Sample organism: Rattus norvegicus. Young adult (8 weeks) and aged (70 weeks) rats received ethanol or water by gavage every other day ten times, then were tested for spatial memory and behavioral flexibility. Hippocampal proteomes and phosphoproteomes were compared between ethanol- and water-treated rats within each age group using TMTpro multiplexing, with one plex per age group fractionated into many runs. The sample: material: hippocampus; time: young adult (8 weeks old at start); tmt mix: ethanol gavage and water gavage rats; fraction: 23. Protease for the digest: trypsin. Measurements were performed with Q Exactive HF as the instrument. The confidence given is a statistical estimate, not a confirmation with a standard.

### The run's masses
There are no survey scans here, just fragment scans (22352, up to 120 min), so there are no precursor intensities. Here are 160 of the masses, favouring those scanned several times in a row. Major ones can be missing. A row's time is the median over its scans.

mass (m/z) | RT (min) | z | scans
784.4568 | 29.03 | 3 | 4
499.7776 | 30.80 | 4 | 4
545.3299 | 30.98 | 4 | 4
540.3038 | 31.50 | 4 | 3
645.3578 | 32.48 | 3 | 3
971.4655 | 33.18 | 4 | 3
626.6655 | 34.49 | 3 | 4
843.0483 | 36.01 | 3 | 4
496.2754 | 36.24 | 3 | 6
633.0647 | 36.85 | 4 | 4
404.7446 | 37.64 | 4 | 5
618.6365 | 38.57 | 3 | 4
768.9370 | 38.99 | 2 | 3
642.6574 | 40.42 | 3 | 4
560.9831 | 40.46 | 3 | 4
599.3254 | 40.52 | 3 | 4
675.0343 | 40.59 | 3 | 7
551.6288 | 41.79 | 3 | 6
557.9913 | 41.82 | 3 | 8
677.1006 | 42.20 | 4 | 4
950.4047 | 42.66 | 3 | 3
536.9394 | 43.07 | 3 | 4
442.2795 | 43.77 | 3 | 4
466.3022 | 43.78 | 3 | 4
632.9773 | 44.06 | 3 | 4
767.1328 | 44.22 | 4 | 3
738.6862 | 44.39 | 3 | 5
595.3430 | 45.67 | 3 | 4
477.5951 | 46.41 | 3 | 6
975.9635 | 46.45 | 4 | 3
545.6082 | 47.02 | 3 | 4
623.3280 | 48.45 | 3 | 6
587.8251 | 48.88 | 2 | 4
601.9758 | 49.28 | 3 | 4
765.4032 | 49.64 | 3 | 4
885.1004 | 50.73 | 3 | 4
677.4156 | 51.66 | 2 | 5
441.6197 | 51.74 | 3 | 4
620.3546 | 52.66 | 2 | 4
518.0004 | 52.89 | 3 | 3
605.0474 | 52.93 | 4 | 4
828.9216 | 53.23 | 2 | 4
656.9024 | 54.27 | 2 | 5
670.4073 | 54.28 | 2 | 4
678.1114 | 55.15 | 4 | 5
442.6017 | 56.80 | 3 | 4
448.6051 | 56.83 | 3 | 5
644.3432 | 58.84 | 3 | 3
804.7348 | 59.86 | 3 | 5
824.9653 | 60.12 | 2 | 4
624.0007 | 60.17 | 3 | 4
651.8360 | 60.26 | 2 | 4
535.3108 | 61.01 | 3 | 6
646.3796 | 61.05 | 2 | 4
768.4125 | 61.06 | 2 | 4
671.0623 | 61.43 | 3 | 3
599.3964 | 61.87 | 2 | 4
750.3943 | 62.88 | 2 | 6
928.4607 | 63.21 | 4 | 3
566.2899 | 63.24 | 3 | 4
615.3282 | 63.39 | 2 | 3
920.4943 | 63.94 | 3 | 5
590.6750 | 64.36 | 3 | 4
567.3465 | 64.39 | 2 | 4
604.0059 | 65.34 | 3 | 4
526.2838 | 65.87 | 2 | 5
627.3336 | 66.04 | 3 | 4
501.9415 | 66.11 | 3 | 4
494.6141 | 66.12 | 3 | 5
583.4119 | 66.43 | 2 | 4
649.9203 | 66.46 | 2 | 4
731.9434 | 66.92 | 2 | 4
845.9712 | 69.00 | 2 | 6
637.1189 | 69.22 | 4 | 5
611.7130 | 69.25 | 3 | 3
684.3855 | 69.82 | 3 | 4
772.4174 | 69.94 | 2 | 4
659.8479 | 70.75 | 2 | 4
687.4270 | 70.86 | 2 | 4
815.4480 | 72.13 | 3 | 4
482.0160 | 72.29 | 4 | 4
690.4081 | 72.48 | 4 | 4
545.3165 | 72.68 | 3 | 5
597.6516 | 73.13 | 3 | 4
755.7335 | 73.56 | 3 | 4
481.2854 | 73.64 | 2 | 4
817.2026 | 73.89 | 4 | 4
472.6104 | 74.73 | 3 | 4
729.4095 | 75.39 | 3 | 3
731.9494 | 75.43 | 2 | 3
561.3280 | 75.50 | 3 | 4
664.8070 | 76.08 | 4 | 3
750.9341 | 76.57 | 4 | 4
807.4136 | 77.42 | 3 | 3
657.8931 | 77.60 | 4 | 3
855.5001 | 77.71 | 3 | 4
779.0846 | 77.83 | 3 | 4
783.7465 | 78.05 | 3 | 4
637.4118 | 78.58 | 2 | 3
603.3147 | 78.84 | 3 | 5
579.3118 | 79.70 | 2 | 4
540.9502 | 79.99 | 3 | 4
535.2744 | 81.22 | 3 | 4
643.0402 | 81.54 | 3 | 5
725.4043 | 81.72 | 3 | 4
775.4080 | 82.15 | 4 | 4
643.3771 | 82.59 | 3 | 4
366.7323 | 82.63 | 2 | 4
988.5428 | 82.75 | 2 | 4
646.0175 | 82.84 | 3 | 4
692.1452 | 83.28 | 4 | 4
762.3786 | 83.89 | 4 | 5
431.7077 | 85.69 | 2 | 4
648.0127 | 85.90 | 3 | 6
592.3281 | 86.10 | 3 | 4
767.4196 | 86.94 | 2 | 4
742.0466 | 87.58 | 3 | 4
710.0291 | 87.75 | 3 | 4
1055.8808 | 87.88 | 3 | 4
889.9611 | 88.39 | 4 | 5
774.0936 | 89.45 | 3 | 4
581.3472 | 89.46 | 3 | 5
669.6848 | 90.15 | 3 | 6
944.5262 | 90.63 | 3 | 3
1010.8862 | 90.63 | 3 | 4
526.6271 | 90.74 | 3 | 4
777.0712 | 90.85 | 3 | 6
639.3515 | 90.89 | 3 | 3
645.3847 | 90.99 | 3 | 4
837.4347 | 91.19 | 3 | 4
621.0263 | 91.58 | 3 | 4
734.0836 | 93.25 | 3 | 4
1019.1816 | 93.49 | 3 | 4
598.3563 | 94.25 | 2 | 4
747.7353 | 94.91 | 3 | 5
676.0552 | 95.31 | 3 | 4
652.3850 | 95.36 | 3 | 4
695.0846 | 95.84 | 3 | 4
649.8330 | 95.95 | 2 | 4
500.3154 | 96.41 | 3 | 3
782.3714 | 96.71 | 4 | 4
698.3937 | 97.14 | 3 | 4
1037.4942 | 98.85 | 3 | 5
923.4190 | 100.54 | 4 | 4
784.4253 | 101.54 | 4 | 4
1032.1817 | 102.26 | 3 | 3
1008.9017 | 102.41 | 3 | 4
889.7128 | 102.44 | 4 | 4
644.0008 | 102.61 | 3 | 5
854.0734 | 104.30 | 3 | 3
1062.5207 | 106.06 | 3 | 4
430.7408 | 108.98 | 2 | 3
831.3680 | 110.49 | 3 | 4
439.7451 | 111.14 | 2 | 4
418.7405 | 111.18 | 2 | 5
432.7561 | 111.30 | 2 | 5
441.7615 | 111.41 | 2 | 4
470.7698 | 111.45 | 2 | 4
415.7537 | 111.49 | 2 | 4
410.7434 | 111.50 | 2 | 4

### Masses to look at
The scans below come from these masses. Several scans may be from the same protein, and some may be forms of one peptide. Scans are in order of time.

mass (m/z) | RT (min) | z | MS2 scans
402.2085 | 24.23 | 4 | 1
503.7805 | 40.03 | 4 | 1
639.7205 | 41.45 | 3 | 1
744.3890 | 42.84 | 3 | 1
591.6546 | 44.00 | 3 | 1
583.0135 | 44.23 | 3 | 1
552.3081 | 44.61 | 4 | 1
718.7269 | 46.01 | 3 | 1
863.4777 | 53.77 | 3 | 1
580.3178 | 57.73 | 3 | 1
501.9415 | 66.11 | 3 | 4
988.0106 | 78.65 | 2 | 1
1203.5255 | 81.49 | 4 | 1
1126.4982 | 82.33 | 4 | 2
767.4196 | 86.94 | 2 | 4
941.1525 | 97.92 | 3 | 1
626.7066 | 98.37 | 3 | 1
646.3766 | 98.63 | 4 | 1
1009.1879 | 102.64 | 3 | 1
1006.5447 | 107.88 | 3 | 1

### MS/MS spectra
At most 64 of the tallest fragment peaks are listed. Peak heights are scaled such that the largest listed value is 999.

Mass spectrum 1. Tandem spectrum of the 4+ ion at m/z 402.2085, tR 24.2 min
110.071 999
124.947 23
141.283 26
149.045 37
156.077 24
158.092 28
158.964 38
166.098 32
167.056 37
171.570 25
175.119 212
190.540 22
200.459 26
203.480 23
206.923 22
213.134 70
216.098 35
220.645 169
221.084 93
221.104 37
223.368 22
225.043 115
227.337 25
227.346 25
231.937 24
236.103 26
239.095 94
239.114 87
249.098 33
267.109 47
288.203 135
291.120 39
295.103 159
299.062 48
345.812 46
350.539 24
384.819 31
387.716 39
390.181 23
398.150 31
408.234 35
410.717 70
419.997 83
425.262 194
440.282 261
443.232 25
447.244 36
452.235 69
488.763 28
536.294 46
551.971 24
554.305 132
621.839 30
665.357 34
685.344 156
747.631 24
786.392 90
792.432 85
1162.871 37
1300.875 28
Possible peptides:
  (+304.21)-HTNYTMEHIR (prob. 0.50)
  (+304.21)-HTNYTMEHLR (prob. 0.50)
The sequence fits with Ile and with Leu.
Annotated peaks (top candidate): 110.071 Imm-H | 158.092 y1-NH3 | 175.119 y1 | 213.134 y3^2+ | 216.098 internal-TN | 239.114 internal-EH-CO | 249.098 internal-EH-H2O | 267.109 internal-EH | 288.203 y2 | 398.150 internal-MEH | 408.234 y3-NH3 | 410.717 b4^2+ | 425.262 y3 | 452.235 b5-H2O^2+ | 536.294 y4-H2O | 554.305 y4 | 685.344 y5 | 786.392 y6

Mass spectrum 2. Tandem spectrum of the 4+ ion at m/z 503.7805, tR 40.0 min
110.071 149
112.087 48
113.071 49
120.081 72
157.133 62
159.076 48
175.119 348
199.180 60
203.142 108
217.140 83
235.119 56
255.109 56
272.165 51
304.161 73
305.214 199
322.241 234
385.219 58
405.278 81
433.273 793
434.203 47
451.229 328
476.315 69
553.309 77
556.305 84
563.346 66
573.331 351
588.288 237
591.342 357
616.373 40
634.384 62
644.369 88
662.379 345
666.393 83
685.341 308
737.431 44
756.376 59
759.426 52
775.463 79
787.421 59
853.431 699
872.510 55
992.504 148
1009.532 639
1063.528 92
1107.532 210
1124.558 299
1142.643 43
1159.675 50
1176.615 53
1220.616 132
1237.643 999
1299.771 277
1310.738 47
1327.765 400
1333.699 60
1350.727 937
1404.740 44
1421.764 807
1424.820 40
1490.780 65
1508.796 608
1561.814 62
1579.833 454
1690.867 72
Possible peptides:
  (+304.21)-QASALIDRPAPHFER (prob. 0.99)
Annotated peaks: 110.071 Imm-H | 112.087 Imm-R-NH3 | 120.081 Imm-F | 159.076 internal-AS | 175.119 y1 | 235.119 internal-PH | 304.161 y2 | 305.214 whole tag | 385.219 internal-IDR | 405.278 a1 | 433.273 b1 | 434.203 y3-NH3 | 451.229 y3 | 476.315 a2 | 563.346 a3 | 573.331 b3-H2O | 588.288 y4 | 591.342 b3 | 634.384 a4 | 644.369 b4-H2O | 662.379 b4 | 685.341 y5 | 756.376 y6 | 775.463 b5 | 853.431 y7 | 992.504 y8-NH3 | 1009.532 y8 | 1107.532 y9-NH3 | 1124.558 y9 | 1142.643 b8-NH3 | 1159.675 b8 | 1220.616 y10-NH3 | 1237.643 y10 | 1299.771 a10 | 1310.738 b10-NH3 | 1327.765 b10 | 1333.699 y11-NH3 | 1350.727 y11 | 1404.740 y12-NH3 | 1421.764 y12 | 1424.820 b11 | 1490.780 y13-H2O | 1508.796 y13 | 1561.814 y14-H2O | 1579.833 y14

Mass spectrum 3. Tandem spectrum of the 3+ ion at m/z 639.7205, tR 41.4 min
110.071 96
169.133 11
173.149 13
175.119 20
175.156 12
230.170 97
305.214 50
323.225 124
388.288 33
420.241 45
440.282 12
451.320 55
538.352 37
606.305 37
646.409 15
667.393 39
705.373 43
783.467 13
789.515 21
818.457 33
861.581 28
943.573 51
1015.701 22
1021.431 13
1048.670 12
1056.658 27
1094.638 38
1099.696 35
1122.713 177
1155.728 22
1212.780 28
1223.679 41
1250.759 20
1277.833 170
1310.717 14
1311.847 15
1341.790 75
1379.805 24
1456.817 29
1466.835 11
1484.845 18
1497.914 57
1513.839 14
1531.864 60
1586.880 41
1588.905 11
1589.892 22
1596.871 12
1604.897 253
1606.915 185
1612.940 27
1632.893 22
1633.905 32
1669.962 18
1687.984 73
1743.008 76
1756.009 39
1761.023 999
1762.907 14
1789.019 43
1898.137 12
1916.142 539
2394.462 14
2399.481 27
Possible peptides:
  (+304.21)-DGEVIK(+304.21)ESK(+304.21) (prob. 0.90)
Annotated peaks: 305.214 whole tag | 420.241 b1 | 451.320 y1 | 538.352 y2 | 606.305 b3 | 667.393 y3 | 705.373 b4 | 818.457 b5 | 1099.696 y4 | 1212.780 y5 | 1250.759 b6 | 1311.847 y6 | 1379.805 b7 | 1466.835 b8 | 1497.914 y8

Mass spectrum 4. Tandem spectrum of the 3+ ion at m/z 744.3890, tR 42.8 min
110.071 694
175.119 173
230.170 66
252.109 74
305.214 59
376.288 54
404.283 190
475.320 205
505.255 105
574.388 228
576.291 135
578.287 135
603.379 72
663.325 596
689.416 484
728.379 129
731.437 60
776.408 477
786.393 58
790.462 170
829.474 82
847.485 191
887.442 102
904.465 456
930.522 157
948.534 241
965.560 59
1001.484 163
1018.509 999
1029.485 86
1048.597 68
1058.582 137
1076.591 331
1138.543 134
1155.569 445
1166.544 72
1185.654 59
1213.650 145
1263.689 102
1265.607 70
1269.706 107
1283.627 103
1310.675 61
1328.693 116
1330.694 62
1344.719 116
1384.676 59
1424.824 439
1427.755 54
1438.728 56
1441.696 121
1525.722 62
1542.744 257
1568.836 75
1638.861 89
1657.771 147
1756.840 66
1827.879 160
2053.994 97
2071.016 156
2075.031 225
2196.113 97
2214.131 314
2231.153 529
Possible peptides:
  (+304.21)-VAVDTGTQHNQISAGC(+57.02)LR (prob. 0.99)
Annotated peaks: 110.071 Imm-H | 175.119 y1 | 252.109 internal-HN | 305.214 whole tag | 376.288 a1 | 404.283 b1 | 475.320 b2 | 505.255 y4 | 574.388 b3 | 576.291 y5 | 578.287 y10^2+ | 663.325 y6 | 689.416 b4 | 728.379 b11^2+ | 776.408 y7 | 790.462 b5 | 829.474 b6-H2O | 847.485 b6 | 887.442 y8-NH3 | 904.465 y8 | 930.522 b7-H2O | 948.534 b7 | 1001.484 y9-NH3 | 1018.509 y9 | 1048.597 a8 | 1058.582 b8-H2O | 1076.591 b8 | 1138.543 y10-NH3 | 1155.569 y10 | 1185.654 a9 | 1213.650 b9 | 1265.607 y11-H2O | 1283.627 y11 | 1310.675 b10-NH3 | 1384.676 y12 | 1438.728 b11-NH3 | 1441.696 y13 | 1525.722 y14-NH3 | 1542.744 y14 | 1568.836 b12 | 1657.771 y15 | 1756.840 y16 | 1827.879 y17 | 2231.153 precursor

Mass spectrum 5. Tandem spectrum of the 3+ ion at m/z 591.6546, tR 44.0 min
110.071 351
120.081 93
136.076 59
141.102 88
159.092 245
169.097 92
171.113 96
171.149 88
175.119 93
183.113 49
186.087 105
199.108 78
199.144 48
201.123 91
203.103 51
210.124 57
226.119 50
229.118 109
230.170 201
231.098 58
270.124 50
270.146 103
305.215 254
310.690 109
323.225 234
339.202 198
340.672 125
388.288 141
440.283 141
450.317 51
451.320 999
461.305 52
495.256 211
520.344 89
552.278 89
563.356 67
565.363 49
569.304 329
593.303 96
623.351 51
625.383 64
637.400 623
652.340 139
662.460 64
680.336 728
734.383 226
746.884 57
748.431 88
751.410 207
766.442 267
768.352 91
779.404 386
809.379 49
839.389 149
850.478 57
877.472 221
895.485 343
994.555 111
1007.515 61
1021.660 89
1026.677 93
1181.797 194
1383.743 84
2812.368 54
Possible peptides:
  (+304.21)-SCGQVVEEWK(+304.21) (prob. 0.99)
Annotated peaks: 159.092 Imm-W | 171.149 internal-VV-CO | 186.087 internal-GQ | 199.144 internal-VV | 201.123 internal-VE-CO | 229.118 internal-VE | 305.215 whole tag | 310.690 y2-NH3^2+ | 451.320 y1 | 495.256 b2 | 552.278 b3 | 637.400 y2 | 652.340 a4 | 680.336 b4 | 748.431 y3-H2O | 751.410 a5 | 766.442 y3 | 779.404 b5 | 877.472 y4-H2O | 895.485 y4 | 994.555 y5 | 1007.515 b7

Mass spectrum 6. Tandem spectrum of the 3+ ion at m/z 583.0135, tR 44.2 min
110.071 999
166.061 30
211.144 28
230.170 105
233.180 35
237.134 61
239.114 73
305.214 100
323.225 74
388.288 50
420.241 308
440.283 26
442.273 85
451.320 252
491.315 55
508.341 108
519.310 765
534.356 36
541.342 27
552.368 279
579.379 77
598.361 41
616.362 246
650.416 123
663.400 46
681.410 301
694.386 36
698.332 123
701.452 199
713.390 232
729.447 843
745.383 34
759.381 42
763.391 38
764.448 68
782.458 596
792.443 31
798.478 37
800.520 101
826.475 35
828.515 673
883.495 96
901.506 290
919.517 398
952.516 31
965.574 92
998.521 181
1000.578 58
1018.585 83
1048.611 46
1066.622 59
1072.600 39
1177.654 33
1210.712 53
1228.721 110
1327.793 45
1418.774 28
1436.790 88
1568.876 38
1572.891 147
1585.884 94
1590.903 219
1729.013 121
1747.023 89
Possible peptides:
  (+304.21)-DVPIVHTETK(+304.21) (prob. 0.99)
Annotated peaks: 110.071 Imm-H | 211.144 internal-PI | 237.134 internal-VH | 239.114 internal-HT | 305.214 whole tag | 420.241 b1 | 451.320 y1 | 491.315 a2 | 519.310 b2 | 534.356 y2-H2O | 552.368 y2 | 616.362 b3 | 663.400 y3-H2O | 681.410 y3 | 701.452 a4 | 729.447 b4 | 764.448 y4-H2O | 782.458 y4 | 800.520 a5 | 828.515 b5 | 901.506 y5-H2O | 919.517 y5 | 965.574 b6 | 1000.578 y6-H2O | 1018.585 y6 | 1048.611 b7-H2O | 1066.622 b7 | 1177.654 b8-H2O | 1210.712 y8-H2O | 1228.721 y8 | 1327.793 y9 | 1747.023 precursor

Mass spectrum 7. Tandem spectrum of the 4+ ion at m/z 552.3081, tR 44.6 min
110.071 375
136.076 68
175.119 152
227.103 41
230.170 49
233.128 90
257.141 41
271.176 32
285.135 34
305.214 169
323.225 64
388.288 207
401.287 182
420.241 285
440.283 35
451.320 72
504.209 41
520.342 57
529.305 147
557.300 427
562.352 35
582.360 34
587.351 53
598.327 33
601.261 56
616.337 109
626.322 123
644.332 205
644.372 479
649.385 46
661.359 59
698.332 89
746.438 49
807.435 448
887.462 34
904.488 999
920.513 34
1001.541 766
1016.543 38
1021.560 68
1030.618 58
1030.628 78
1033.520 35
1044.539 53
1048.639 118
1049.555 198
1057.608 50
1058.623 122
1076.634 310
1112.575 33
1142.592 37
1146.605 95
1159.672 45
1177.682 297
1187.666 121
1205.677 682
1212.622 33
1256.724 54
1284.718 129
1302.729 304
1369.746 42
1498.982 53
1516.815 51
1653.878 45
Possible peptides:
  (+304.21)-DHSK(+304.21)EPPYGADILR (prob. 0.99)
Annotated peaks: 110.071 Imm-H | 136.076 Imm-Y | 175.119 y1 | 227.103 internal-EP | 271.176 y2-NH3 | 305.214 whole tag | 401.287 y3 | 420.241 b1 | 504.209 internal-PYGAD | 520.342 internal-SK(+304.21) | 529.305 a2 | 557.300 b2 | 562.352 internal-K(+304.21)E | 587.351 y5 | 601.261 internal-PPYGAD | 616.337 a3 | 626.322 b3-H2O | 644.332 b3 | 644.372 y6 | 649.385 internal-SK(+304.21)E | 746.438 internal-SK(+304.21)EP | 807.435 y7 | 887.462 y8-NH3 | 904.488 y8 | 1001.541 y9 | 1048.639 a4 | 1058.623 b4-H2O | 1076.634 b4 | 1112.575 y10-H2O | 1177.682 a5 | 1187.666 b5-H2O | 1205.677 b5 | 1284.718 b6-H2O | 1302.729 b6

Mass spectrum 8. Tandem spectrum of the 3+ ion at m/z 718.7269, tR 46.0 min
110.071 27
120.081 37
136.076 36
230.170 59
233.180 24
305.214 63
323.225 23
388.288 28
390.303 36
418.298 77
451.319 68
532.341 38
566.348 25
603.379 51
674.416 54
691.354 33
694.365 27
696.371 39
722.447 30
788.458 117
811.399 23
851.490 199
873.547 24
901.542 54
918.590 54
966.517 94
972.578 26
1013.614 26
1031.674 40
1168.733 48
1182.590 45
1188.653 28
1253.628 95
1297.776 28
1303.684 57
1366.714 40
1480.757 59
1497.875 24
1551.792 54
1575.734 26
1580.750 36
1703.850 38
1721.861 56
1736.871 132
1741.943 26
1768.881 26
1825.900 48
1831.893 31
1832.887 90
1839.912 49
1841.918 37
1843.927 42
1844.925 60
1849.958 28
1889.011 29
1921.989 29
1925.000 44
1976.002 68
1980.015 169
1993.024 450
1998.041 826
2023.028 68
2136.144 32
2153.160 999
Possible peptides:
  (+304.21)-INAANIATDDERDK(+304.21) (prob. 0.99)
Annotated peaks: 305.214 whole tag | 390.303 a1 | 418.298 b1 | 451.319 y1 | 532.341 b2 | 566.348 y2 | 603.379 b3 | 674.416 b4 | 722.447 y3 | 788.458 b5 | 851.490 y4 | 873.547 a6 | 901.542 b6 | 966.517 y5 | 972.578 b7 | 1182.590 y7 | 1188.653 b9 | 1253.628 y8 | 1303.684 b10 | 1366.714 y9 | 1480.757 y10 | 1551.792 y11 | 1703.850 b13 | 1736.871 y13

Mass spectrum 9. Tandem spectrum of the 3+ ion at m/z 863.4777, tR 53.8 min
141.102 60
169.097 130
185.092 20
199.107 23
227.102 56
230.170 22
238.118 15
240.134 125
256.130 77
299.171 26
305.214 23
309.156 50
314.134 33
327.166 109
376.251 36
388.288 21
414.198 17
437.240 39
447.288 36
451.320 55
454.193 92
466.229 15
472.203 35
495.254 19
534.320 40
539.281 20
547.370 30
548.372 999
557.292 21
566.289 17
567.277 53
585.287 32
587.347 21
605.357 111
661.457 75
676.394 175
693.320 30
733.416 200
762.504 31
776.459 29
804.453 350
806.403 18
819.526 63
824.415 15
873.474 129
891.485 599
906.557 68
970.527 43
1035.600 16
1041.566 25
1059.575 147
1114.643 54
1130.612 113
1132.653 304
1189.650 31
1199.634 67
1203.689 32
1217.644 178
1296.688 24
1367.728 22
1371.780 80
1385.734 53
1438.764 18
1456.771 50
Possible peptides:
  (+304.21)-AASAAGASPAASPAAPESGTIPK(+304.21) (prob. 0.99)
Annotated peaks: 141.102 internal-PA-CO | 169.097 internal-PA | 185.092 internal-SP | 199.107 internal-PE-CO | 227.102 internal-PE | 238.118 internal-ASP-H2O | 240.134 internal-PAA | 256.130 internal-ASP | 305.214 whole tag | 314.134 internal-PES | 327.166 internal-ASPA | 376.251 b1 | 447.288 b2 | 451.320 y1 | 466.229 internal-PAAPE | 472.203 internal-PESGT | 495.254 internal-PAASPA | 534.320 b3 | 548.372 y2 | 585.287 internal-PESGTI | 587.347 b4-H2O | 605.357 b4 | 661.457 y3 | 676.394 b5 | 733.416 b6 | 762.504 y4 | 776.459 a7 | 804.453 b7 | 819.526 y5 | 873.474 b8-H2O | 891.485 b8 | 906.557 y6 | 970.527 b9-H2O | 1035.600 y7 | 1041.566 b10-H2O | 1059.575 b10 | 1114.643 y8-H2O | 1130.612 b11 | 1132.653 y8 | 1189.650 a12 | 1199.634 b12-H2O | 1203.689 y9 | 1217.644 b12 | 1296.688 b13-H2O | 1367.728 b14-H2O | 1371.780 y11 | 1385.734 b14 | 1438.764 b15-H2O | 1456.771 b15

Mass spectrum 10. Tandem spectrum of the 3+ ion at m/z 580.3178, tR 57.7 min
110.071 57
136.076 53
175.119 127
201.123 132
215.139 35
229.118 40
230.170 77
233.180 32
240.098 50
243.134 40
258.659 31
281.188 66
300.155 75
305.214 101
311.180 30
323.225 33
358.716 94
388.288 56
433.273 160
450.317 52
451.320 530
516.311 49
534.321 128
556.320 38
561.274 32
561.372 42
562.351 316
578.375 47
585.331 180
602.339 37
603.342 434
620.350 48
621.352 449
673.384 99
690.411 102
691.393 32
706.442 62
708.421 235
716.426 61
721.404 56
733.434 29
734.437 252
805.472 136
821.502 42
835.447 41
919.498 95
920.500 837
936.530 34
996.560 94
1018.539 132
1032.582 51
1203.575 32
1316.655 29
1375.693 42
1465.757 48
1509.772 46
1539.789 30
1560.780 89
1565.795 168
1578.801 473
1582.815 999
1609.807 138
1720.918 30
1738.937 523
Possible peptides: unidentified

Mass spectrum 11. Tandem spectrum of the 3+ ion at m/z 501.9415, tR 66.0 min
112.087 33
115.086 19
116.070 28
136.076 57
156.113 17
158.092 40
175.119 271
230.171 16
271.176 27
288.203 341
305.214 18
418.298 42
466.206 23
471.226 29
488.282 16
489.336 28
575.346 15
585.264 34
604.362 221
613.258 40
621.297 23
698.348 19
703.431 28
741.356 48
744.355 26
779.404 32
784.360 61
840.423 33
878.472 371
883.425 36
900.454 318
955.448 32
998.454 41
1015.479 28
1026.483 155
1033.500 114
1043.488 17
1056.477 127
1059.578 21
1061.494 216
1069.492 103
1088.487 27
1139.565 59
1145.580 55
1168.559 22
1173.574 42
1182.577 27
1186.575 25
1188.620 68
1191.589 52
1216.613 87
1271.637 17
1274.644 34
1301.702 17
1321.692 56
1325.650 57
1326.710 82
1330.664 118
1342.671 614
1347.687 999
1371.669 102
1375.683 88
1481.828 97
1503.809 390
Possible peptides:
  (+304.21)-LADVYQAELR with a sodium ion in place of a proton (+21.982 Da) (unlocalised) (prob. 0.90)
Annotated peaks: 112.087 Imm-R-NH3 | 136.076 Imm-Y | 158.092 y1-NH3 | 175.119 y1 | 271.176 y2-NH3 | 288.203 y2 | 305.214 whole tag | 418.298 b1 | 488.282 y4 | 489.336 b2 | 779.404 y6 | 878.472 y7 | 998.454 y8-NH3 | 1015.479 y8 | 1069.492 y9-NH3 | 1188.620 a8 | 1216.613 b8 | 1503.809 precursor

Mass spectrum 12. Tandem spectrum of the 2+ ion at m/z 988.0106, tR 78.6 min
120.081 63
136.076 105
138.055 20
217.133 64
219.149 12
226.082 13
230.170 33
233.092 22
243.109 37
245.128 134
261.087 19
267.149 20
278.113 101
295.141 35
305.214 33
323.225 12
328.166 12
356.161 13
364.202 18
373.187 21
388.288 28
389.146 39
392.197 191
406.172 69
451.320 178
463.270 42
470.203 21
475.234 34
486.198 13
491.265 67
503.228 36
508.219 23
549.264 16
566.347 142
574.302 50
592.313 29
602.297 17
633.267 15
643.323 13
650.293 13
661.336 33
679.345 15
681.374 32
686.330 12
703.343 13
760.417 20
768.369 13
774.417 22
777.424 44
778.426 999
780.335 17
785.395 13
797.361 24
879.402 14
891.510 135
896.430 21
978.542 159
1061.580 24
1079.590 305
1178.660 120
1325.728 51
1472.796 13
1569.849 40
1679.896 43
Possible peptides:
  YNQPFFVTSLPDDK(+304.21) (prob. 0.99)
Annotated peaks: 120.081 Imm-F | 136.076 Imm-Y | 217.133 internal-PF-CO | 243.109 internal-NQ | 245.128 internal-PF | 261.087 b2-NH3 | 278.113 b2 | 305.214 whole tag | 373.187 internal-QPF | 389.146 b3-NH3 | 392.197 internal-PFF | 406.172 b3 | 451.320 y1 | 486.198 b4-NH3 | 491.265 internal-PFFV | 503.228 b4 | 566.347 y2 | 592.313 internal-PFFVT | 633.267 b5-NH3 | 650.293 b5 | 679.345 internal-PFFVTS | 681.374 y3 | 760.417 y4-H2O | 778.426 y4 | 780.335 b6-NH3 | 797.361 b6 | 879.402 b7-NH3 | 891.510 y5 | 896.430 b7 | 978.542 y6 | 1061.580 y7-H2O | 1079.590 y7 | 1178.660 y8 | 1325.728 y9 | 1472.796 y10 | 1569.849 y11 | 1679.896 y12-H2O

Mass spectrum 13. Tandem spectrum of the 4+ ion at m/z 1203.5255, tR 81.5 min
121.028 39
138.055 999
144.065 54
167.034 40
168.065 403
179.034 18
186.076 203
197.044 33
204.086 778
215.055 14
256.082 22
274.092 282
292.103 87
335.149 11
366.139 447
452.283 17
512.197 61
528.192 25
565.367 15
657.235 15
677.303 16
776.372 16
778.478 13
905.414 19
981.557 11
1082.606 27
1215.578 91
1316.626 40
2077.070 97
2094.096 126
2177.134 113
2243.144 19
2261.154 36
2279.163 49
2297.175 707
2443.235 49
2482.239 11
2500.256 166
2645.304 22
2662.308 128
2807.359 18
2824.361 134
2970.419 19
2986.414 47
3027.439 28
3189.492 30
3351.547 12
Possible peptides:
  (+304.21)-FLN(+2715.96)VTPNVEVNVEC(+57.02)R as its M+1 isotope (prob. 0.90)
Annotated peaks: 138.055 ox HexNAc fragment | 144.065 ox HexNAc fragment | 168.065 ox HexNAc-2H2O | 186.076 ox HexNAc-H2O | 204.086 ox HexNAc | 274.092 ox NeuAc-H2O | 292.103 ox NeuAc | 335.149 y2 | 366.139 ox HexHexNAc | 452.283 b1 | 512.197 ox HexHexNAcFuc | 528.192 ox Hex2HexNAc | 565.367 b2 | 657.235 ox HexHexNAcNeuAc | 677.303 y5 | 776.372 y6 | 778.478 b4 | 905.414 y7 | 1215.578 y10 | 1316.626 y11 | 2094.096 Y0 | 2297.175 Y1 | 2443.235 Y1+Fuc | 2500.256 Y2 | 2662.308 Y3 | 2824.361 Y4 | 2986.414 Y5

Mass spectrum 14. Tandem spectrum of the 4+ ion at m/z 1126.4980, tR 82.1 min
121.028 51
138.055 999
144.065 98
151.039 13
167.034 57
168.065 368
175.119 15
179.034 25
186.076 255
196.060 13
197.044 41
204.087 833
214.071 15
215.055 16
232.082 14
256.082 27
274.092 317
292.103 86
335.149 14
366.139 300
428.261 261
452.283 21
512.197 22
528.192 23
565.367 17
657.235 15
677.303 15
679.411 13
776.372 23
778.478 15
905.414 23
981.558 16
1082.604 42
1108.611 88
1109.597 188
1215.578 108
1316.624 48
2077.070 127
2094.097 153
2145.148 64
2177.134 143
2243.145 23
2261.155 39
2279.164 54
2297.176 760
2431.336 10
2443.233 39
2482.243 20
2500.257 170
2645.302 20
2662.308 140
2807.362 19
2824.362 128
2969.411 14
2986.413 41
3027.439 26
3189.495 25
Possible peptides:
  (+304.21)-FLNVTPNVEVNVEC(+57.02)R carrying about 2409 Da of N-glycan of unsettled composition (prob. 0.90)
Annotated peaks: 138.055 ox HexNAc fragment | 144.065 ox HexNAc fragment | 168.065 ox HexNAc-2H2O | 175.119 y1 | 186.076 ox HexNAc-H2O | 204.087 ox HexNAc | 274.092 ox NeuAc-H2O | 292.103 ox NeuAc | 335.149 y2 | 366.139 ox HexHexNAc | 452.283 b1 | 512.197 ox HexHexNAcFuc | 528.192 ox Hex2HexNAc | 565.367 b2 | 657.235 ox HexHexNAcNeuAc | 677.303 y5 | 679.411 b3 | 776.372 y6 | 778.478 b4 | 905.414 y7 | 1215.578 y10 | 1316.624 y11 | 2094.097 Y0 | 2297.176 Y1 | 2443.233 Y1+Fuc | 2500.257 Y2 | 2662.308 Y3 | 2824.362 Y4 | 2986.413 Y5

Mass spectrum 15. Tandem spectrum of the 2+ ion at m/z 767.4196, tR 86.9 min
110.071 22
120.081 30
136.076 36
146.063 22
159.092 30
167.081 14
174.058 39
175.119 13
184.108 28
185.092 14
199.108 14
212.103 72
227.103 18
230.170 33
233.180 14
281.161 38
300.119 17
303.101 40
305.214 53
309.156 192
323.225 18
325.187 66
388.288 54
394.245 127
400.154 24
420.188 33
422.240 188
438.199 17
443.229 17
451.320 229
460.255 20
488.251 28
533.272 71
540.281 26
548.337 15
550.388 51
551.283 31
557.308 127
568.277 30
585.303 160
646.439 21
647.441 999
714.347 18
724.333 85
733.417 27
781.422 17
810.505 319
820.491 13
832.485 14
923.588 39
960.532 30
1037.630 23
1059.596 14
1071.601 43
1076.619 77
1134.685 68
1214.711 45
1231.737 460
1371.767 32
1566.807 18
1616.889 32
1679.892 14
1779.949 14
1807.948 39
Possible peptides:
  (+42.01)-MEPPNLYPVK(+304.21) (prob. 0.99)
Annotated peaks: 136.076 Imm-Y | 146.063 a1 | 174.058 b1 | 184.108 internal-PN-CO | 199.108 internal-EP-CO | 212.103 internal-PN | 227.103 internal-EP | 303.101 b2 | 305.214 whole tag | 309.156 internal-PPN | 325.187 internal-PNL | 400.154 b3 | 422.240 internal-PPNL | 438.199 internal-EPPN | 451.320 y1 | 488.251 internal-PNLY | 550.388 y2 | 585.303 internal-PPNLY | 647.441 y3 | 724.333 b6 | 810.505 y4 | 923.588 y5 | 1037.630 y6 | 1134.685 y7 | 1214.711 y8-NH3 | 1231.737 y8

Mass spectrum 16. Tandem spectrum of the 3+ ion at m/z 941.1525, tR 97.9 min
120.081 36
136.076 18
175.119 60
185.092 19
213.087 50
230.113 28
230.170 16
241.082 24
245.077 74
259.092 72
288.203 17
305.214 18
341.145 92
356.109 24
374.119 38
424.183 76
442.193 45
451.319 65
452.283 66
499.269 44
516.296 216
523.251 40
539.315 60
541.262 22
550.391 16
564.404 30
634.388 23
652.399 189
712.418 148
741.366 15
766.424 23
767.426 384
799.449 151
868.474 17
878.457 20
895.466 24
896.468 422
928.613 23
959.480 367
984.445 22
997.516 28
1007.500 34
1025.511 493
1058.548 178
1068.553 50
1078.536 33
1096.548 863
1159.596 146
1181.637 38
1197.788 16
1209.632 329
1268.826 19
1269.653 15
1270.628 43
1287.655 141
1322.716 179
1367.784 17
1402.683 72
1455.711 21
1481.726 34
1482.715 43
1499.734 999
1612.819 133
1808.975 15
Possible peptides:
  (+304.21)-FSLDEEAILPDQTVC(+57.02)SPVPMLR (prob. 0.99)
Annotated peaks: 120.081 Imm-F | 175.119 y1 | 185.092 internal-SP | 213.087 internal-PD | 230.113 internal-QT | 241.082 internal-EE-H2O | 245.077 internal-DE | 259.092 internal-EE | 288.203 y2 | 305.214 whole tag | 341.145 internal-PDQ | 356.109 internal-DEE-H2O | 374.119 internal-DEE | 442.193 internal-PDQT | 452.283 b1 | 499.269 y4-NH3 | 516.296 y4 | 539.315 b2 | 541.262 internal-PDQTV | 634.388 b3-H2O | 652.399 b3 | 712.418 y6 | 741.366 y13-H2O^2+ | 767.426 b4 | 799.449 y7 | 868.474 a5 | 878.457 b5-H2O | 896.468 b5 | 959.480 y8 | 997.516 a6 | 1007.500 b6-H2O | 1025.511 b6 | 1058.548 y9 | 1068.553 a7 | 1078.536 b7-H2O | 1096.548 b7 | 1159.596 y10 | 1181.637 a8 | 1209.632 b8 | 1269.653 y11-H2O | 1270.628 y11-NH3 | 1287.655 y11 | 1322.716 b9 | 1402.683 y12 | 1481.726 y13-H2O | 1482.715 y13-NH3 | 1499.734 y13 | 1612.819 y14

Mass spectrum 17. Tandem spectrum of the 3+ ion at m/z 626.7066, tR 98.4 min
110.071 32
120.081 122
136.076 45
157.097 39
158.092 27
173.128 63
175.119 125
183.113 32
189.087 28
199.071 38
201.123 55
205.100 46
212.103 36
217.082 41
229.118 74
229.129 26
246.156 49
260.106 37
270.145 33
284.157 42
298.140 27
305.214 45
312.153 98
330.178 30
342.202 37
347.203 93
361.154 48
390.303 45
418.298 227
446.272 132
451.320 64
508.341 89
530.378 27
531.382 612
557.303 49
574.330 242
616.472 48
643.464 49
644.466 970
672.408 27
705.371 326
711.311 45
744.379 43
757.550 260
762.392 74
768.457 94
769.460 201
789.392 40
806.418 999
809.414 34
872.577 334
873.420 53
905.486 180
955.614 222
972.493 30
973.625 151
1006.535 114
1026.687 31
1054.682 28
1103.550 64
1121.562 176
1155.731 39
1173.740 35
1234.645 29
Possible peptides:
  (+304.21)-LLLLDTVTMQVTAR (prob. 0.99)
Annotated peaks: 158.092 y1-NH3 | 173.128 internal-TV-CO | 175.119 y1 | 183.113 internal-TV-H2O | 189.087 internal-DT-CO | 199.071 internal-DT-H2O | 201.123 internal-TV | 217.082 internal-DT | 229.118 internal-LD | 229.129 y2-NH3 | 246.156 y2 | 260.106 internal-MQ | 305.214 whole tag | 330.178 y3-NH3 | 342.202 internal-LLD | 347.203 y3 | 361.154 internal-TMQ | 390.303 a1 | 418.298 b1 | 446.272 y4 | 531.382 b2 | 557.303 y5-NH3 | 574.330 y5 | 616.472 a3 | 644.466 b3 | 705.371 y6 | 757.550 b4 | 789.392 y7-NH3 | 806.418 y7 | 872.577 b5 | 905.486 y8 | 955.614 b6-H2O | 973.625 b6 | 1006.535 y9 | 1054.682 b7-H2O | 1103.550 y10-H2O | 1121.562 y10 | 1155.731 b8-H2O | 1173.740 b8 | 1234.645 y11

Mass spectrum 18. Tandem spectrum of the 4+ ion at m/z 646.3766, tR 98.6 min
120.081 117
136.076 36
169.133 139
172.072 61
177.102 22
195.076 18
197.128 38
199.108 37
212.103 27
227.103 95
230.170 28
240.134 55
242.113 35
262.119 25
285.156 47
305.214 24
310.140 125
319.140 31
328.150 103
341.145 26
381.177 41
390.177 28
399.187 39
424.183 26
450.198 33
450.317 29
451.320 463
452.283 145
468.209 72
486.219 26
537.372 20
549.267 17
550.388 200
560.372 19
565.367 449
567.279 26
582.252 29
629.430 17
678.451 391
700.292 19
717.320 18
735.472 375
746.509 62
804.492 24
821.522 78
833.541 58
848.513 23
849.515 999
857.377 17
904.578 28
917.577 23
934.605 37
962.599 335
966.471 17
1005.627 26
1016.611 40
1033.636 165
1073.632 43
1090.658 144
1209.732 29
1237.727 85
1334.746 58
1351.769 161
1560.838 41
Possible peptides:
  (+304.21)-FLLGNLAGFNPETASVPVK(+304.21) (prob. 0.99)
Annotated peaks: 120.081 Imm-F | 169.133 internal-VP-CO | 172.072 internal-GN | 197.128 internal-VP | 199.108 internal-PE-CO | 212.103 internal-NP | 227.103 internal-PE | 262.119 internal-FN | 285.156 internal-LGN | 305.214 whole tag | 310.140 internal-PET-H2O | 319.140 internal-GFN | 328.150 internal-PET | 341.145 internal-NPE | 390.177 internal-AGFN | 399.187 internal-PETA | 451.320 y1 | 452.283 b1 | 486.219 internal-PETAS | 537.372 a2 | 550.388 y2 | 565.367 b2 | 629.430 y3-H2O | 678.451 b3 | 735.472 b4 | 746.509 y4 | 821.522 a5 | 833.541 y5 | 849.515 b5 | 904.578 y6 | 934.605 a6 | 962.599 b6 | 1005.627 y7 | 1016.611 b7-NH3 | 1033.636 b7 | 1073.632 b8-NH3 | 1090.658 b8 | 1209.732 a9 | 1237.727 b9 | 1334.746 b10-NH3 | 1351.769 b10 | 1560.838 b12-NH3

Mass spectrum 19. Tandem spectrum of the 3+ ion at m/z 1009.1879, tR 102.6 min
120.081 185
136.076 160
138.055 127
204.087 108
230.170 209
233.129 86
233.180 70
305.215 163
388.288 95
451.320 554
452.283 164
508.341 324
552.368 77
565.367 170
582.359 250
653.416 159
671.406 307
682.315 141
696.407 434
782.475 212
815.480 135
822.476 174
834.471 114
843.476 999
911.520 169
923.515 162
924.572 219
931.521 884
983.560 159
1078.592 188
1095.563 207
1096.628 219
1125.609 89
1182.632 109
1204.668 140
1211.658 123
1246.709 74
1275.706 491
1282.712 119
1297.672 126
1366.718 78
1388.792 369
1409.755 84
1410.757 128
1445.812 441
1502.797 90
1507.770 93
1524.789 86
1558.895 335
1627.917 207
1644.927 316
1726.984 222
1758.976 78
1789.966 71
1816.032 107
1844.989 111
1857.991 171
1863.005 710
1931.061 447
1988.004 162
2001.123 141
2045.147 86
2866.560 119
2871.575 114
Possible peptides:
  (+304.21)-FIMFPANGNIDLM(+15.99)YFPYYGK(+304.21) (prob. 0.99)
Annotated peaks: 120.081 Imm-F | 136.076 Imm-Y | 305.215 whole tag | 451.320 y1 | 452.283 b1 | 508.341 y2 | 565.367 b2 | 671.406 y3 | 696.407 b3 | 815.480 a4 | 834.471 y4 | 843.476 b4 | 931.521 y5 | 1078.592 y6 | 1125.609 b7 | 1182.632 b8 | 1409.755 b10 | 1410.757 b10 13C | 1507.770 b11-NH3 | 1524.789 b11

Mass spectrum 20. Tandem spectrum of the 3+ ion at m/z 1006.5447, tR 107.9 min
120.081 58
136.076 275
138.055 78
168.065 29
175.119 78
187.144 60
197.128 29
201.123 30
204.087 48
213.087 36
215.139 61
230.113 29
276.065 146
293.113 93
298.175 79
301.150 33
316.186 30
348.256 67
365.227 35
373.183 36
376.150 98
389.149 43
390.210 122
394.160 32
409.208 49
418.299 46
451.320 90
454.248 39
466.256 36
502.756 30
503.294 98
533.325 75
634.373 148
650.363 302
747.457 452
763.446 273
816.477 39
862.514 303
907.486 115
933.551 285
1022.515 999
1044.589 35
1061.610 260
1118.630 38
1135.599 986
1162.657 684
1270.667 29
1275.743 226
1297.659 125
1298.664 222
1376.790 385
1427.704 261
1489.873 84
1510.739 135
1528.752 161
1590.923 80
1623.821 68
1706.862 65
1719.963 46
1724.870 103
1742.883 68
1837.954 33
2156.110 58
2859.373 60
Possible peptides:
  (+304.21)-LDTLC(+57.02)DLYETLTITQAVIFLNTR (prob. 0.50)
  (+304.21)-LDTLC(+57.02)DLYETLTITQAVIFINTR (prob. 0.50)
The sequence fits with Ile and with Leu.
Annotated peaks (top candidate): 120.081 Imm-F | 136.076 Imm-Y | 175.119 y1 | 187.144 internal-TL-CO | 197.128 internal-TL-H2O | 215.139 internal-TL | 230.113 internal-TQ | 276.065 internal-C(+57.02)D | 293.113 internal-YE | 298.175 internal-TLT-H2O | 301.150 internal-TQA | 316.186 internal-TLT | 373.183 y3-NH3 | 376.150 internal-YET-H2O | 389.149 internal-LC(+57.02)D | 390.210 y3 | 394.160 internal-YET | 418.299 b1 | 503.294 y4 | 533.325 b2 | 634.373 b3 | 650.363 y5 | 747.457 b4 | 763.446 y6 | 862.514 y7 | 907.486 b5 | 933.551 y8 | 1022.515 b6 | 1044.589 y9-NH3 | 1061.610 y9 | 1135.599 b7 | 1162.657 y10 | 1270.667 a8 | 1275.743 y11 | 1298.664 b8 | 1376.790 y12 | 1427.704 b9 | 1489.873 y13 | 1510.739 b10-H2O | 1528.752 b10 | 1590.923 y14 | 1623.821 b11-H2O | 1719.963 y15 | 1724.870 b12-H2O | 1742.883 b12 | 1837.954 b13-H2O | 2156.110 b16

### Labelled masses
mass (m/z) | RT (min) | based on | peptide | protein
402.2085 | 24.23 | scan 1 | (+304.21)-HTNYTMEHIR (I or L uncertain) | Actn1 (or a close relative)
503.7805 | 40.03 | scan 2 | (+304.21)-QASALIDRPAPHFER | Epb41
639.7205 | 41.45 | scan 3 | (+304.21)-DGEVIK(+304.21)ESK(+304.21) | Gfap
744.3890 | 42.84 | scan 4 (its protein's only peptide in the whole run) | (+304.21)-VAVDTGTQHNQISAGC(+57.02)LR | Nrip2 (rests on one peptide)
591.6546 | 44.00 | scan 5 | (+304.21)-SCGQVVEEWK(+304.21) | Atp1b2
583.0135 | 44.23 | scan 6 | (+304.21)-DVPIVHTETK(+304.21) | Epb41
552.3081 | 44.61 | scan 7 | (+304.21)-DHSK(+304.21)EPPYGADILR | Iars2
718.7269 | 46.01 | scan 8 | (+304.21)-INAANIATDDERDK(+304.21) | Atp1b2
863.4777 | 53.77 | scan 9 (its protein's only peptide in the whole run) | (+304.21)-AASAAGASPAASPAAPESGTIPK(+304.21) | Agps (rests on one peptide)
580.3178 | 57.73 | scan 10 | not assigned | -
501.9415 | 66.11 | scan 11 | (+304.21)-LADVYQAELR, carrying a sodium ion in place of a proton (+21.982 Da) at an undetermined site | Gfap
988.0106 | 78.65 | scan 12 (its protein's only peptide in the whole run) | YNQPFFVTSLPDDK(+304.21) | Tpp2 (rests on one peptide)
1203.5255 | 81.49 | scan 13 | (+304.21)-FLN(+2715.96)VTPNVEVNVEC(+57.02)R as its M+1 isotope | Atp1b2
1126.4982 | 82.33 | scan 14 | (+304.21)-FLNVTPNVEVNVEC(+57.02)R plus an N-glycan near 2409 Da; its composition is open | Atp1b2
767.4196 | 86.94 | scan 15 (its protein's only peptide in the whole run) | (+42.01)-MEPPNLYPVK(+304.21) | Desi1 (rests on one peptide)
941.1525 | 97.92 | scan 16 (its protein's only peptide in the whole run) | (+304.21)-FSLDEEAILPDQTVC(+57.02)SPVPMLR | Xrn2 (rests on one peptide)
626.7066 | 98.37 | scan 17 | (+304.21)-LLLLDTVTMQVTAR | Copg1
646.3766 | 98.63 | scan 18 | (+304.21)-FLLGNLAGFNPETASVPVK(+304.21) | Iars2
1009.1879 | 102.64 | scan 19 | (+304.21)-FIMFPANGNIDLM(+15.99)YFPYYGK(+304.21) | Atp1b2
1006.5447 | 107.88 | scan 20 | (+304.21)-LDTLC(+57.02)DLYETLTITQAVIFLNTR (I or L uncertain) | Eif4a2

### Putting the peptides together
- Scans 2 and 6: 2 peptides of Protein 4.1 (Epb41, A6ISR5). These scans cover residues 538-552 and 918-927 of its 1028 residues.
- Scans 3 and 11: 2 peptides of Glial fibrillary acidic protein (Gfap, P47819). These scans cover residues 110-119 and 415-423 of its 430 residues.
- Scans 5, 8, 13, 14 and 19: 4 peptides of Sodium/potassium-transporting ATPase subunit beta-2 (Atp1b2, P13638). These scans cover residues 9-18, 214-233 and 248-276 of its 290 residues.
- Scans 7 and 18: 2 peptides of Isoleucine--tRNA ligase, mitochondrial (Iars2, A0A0G2K261). These scans cover residues 684-697 and 732-750 of its 986 residues.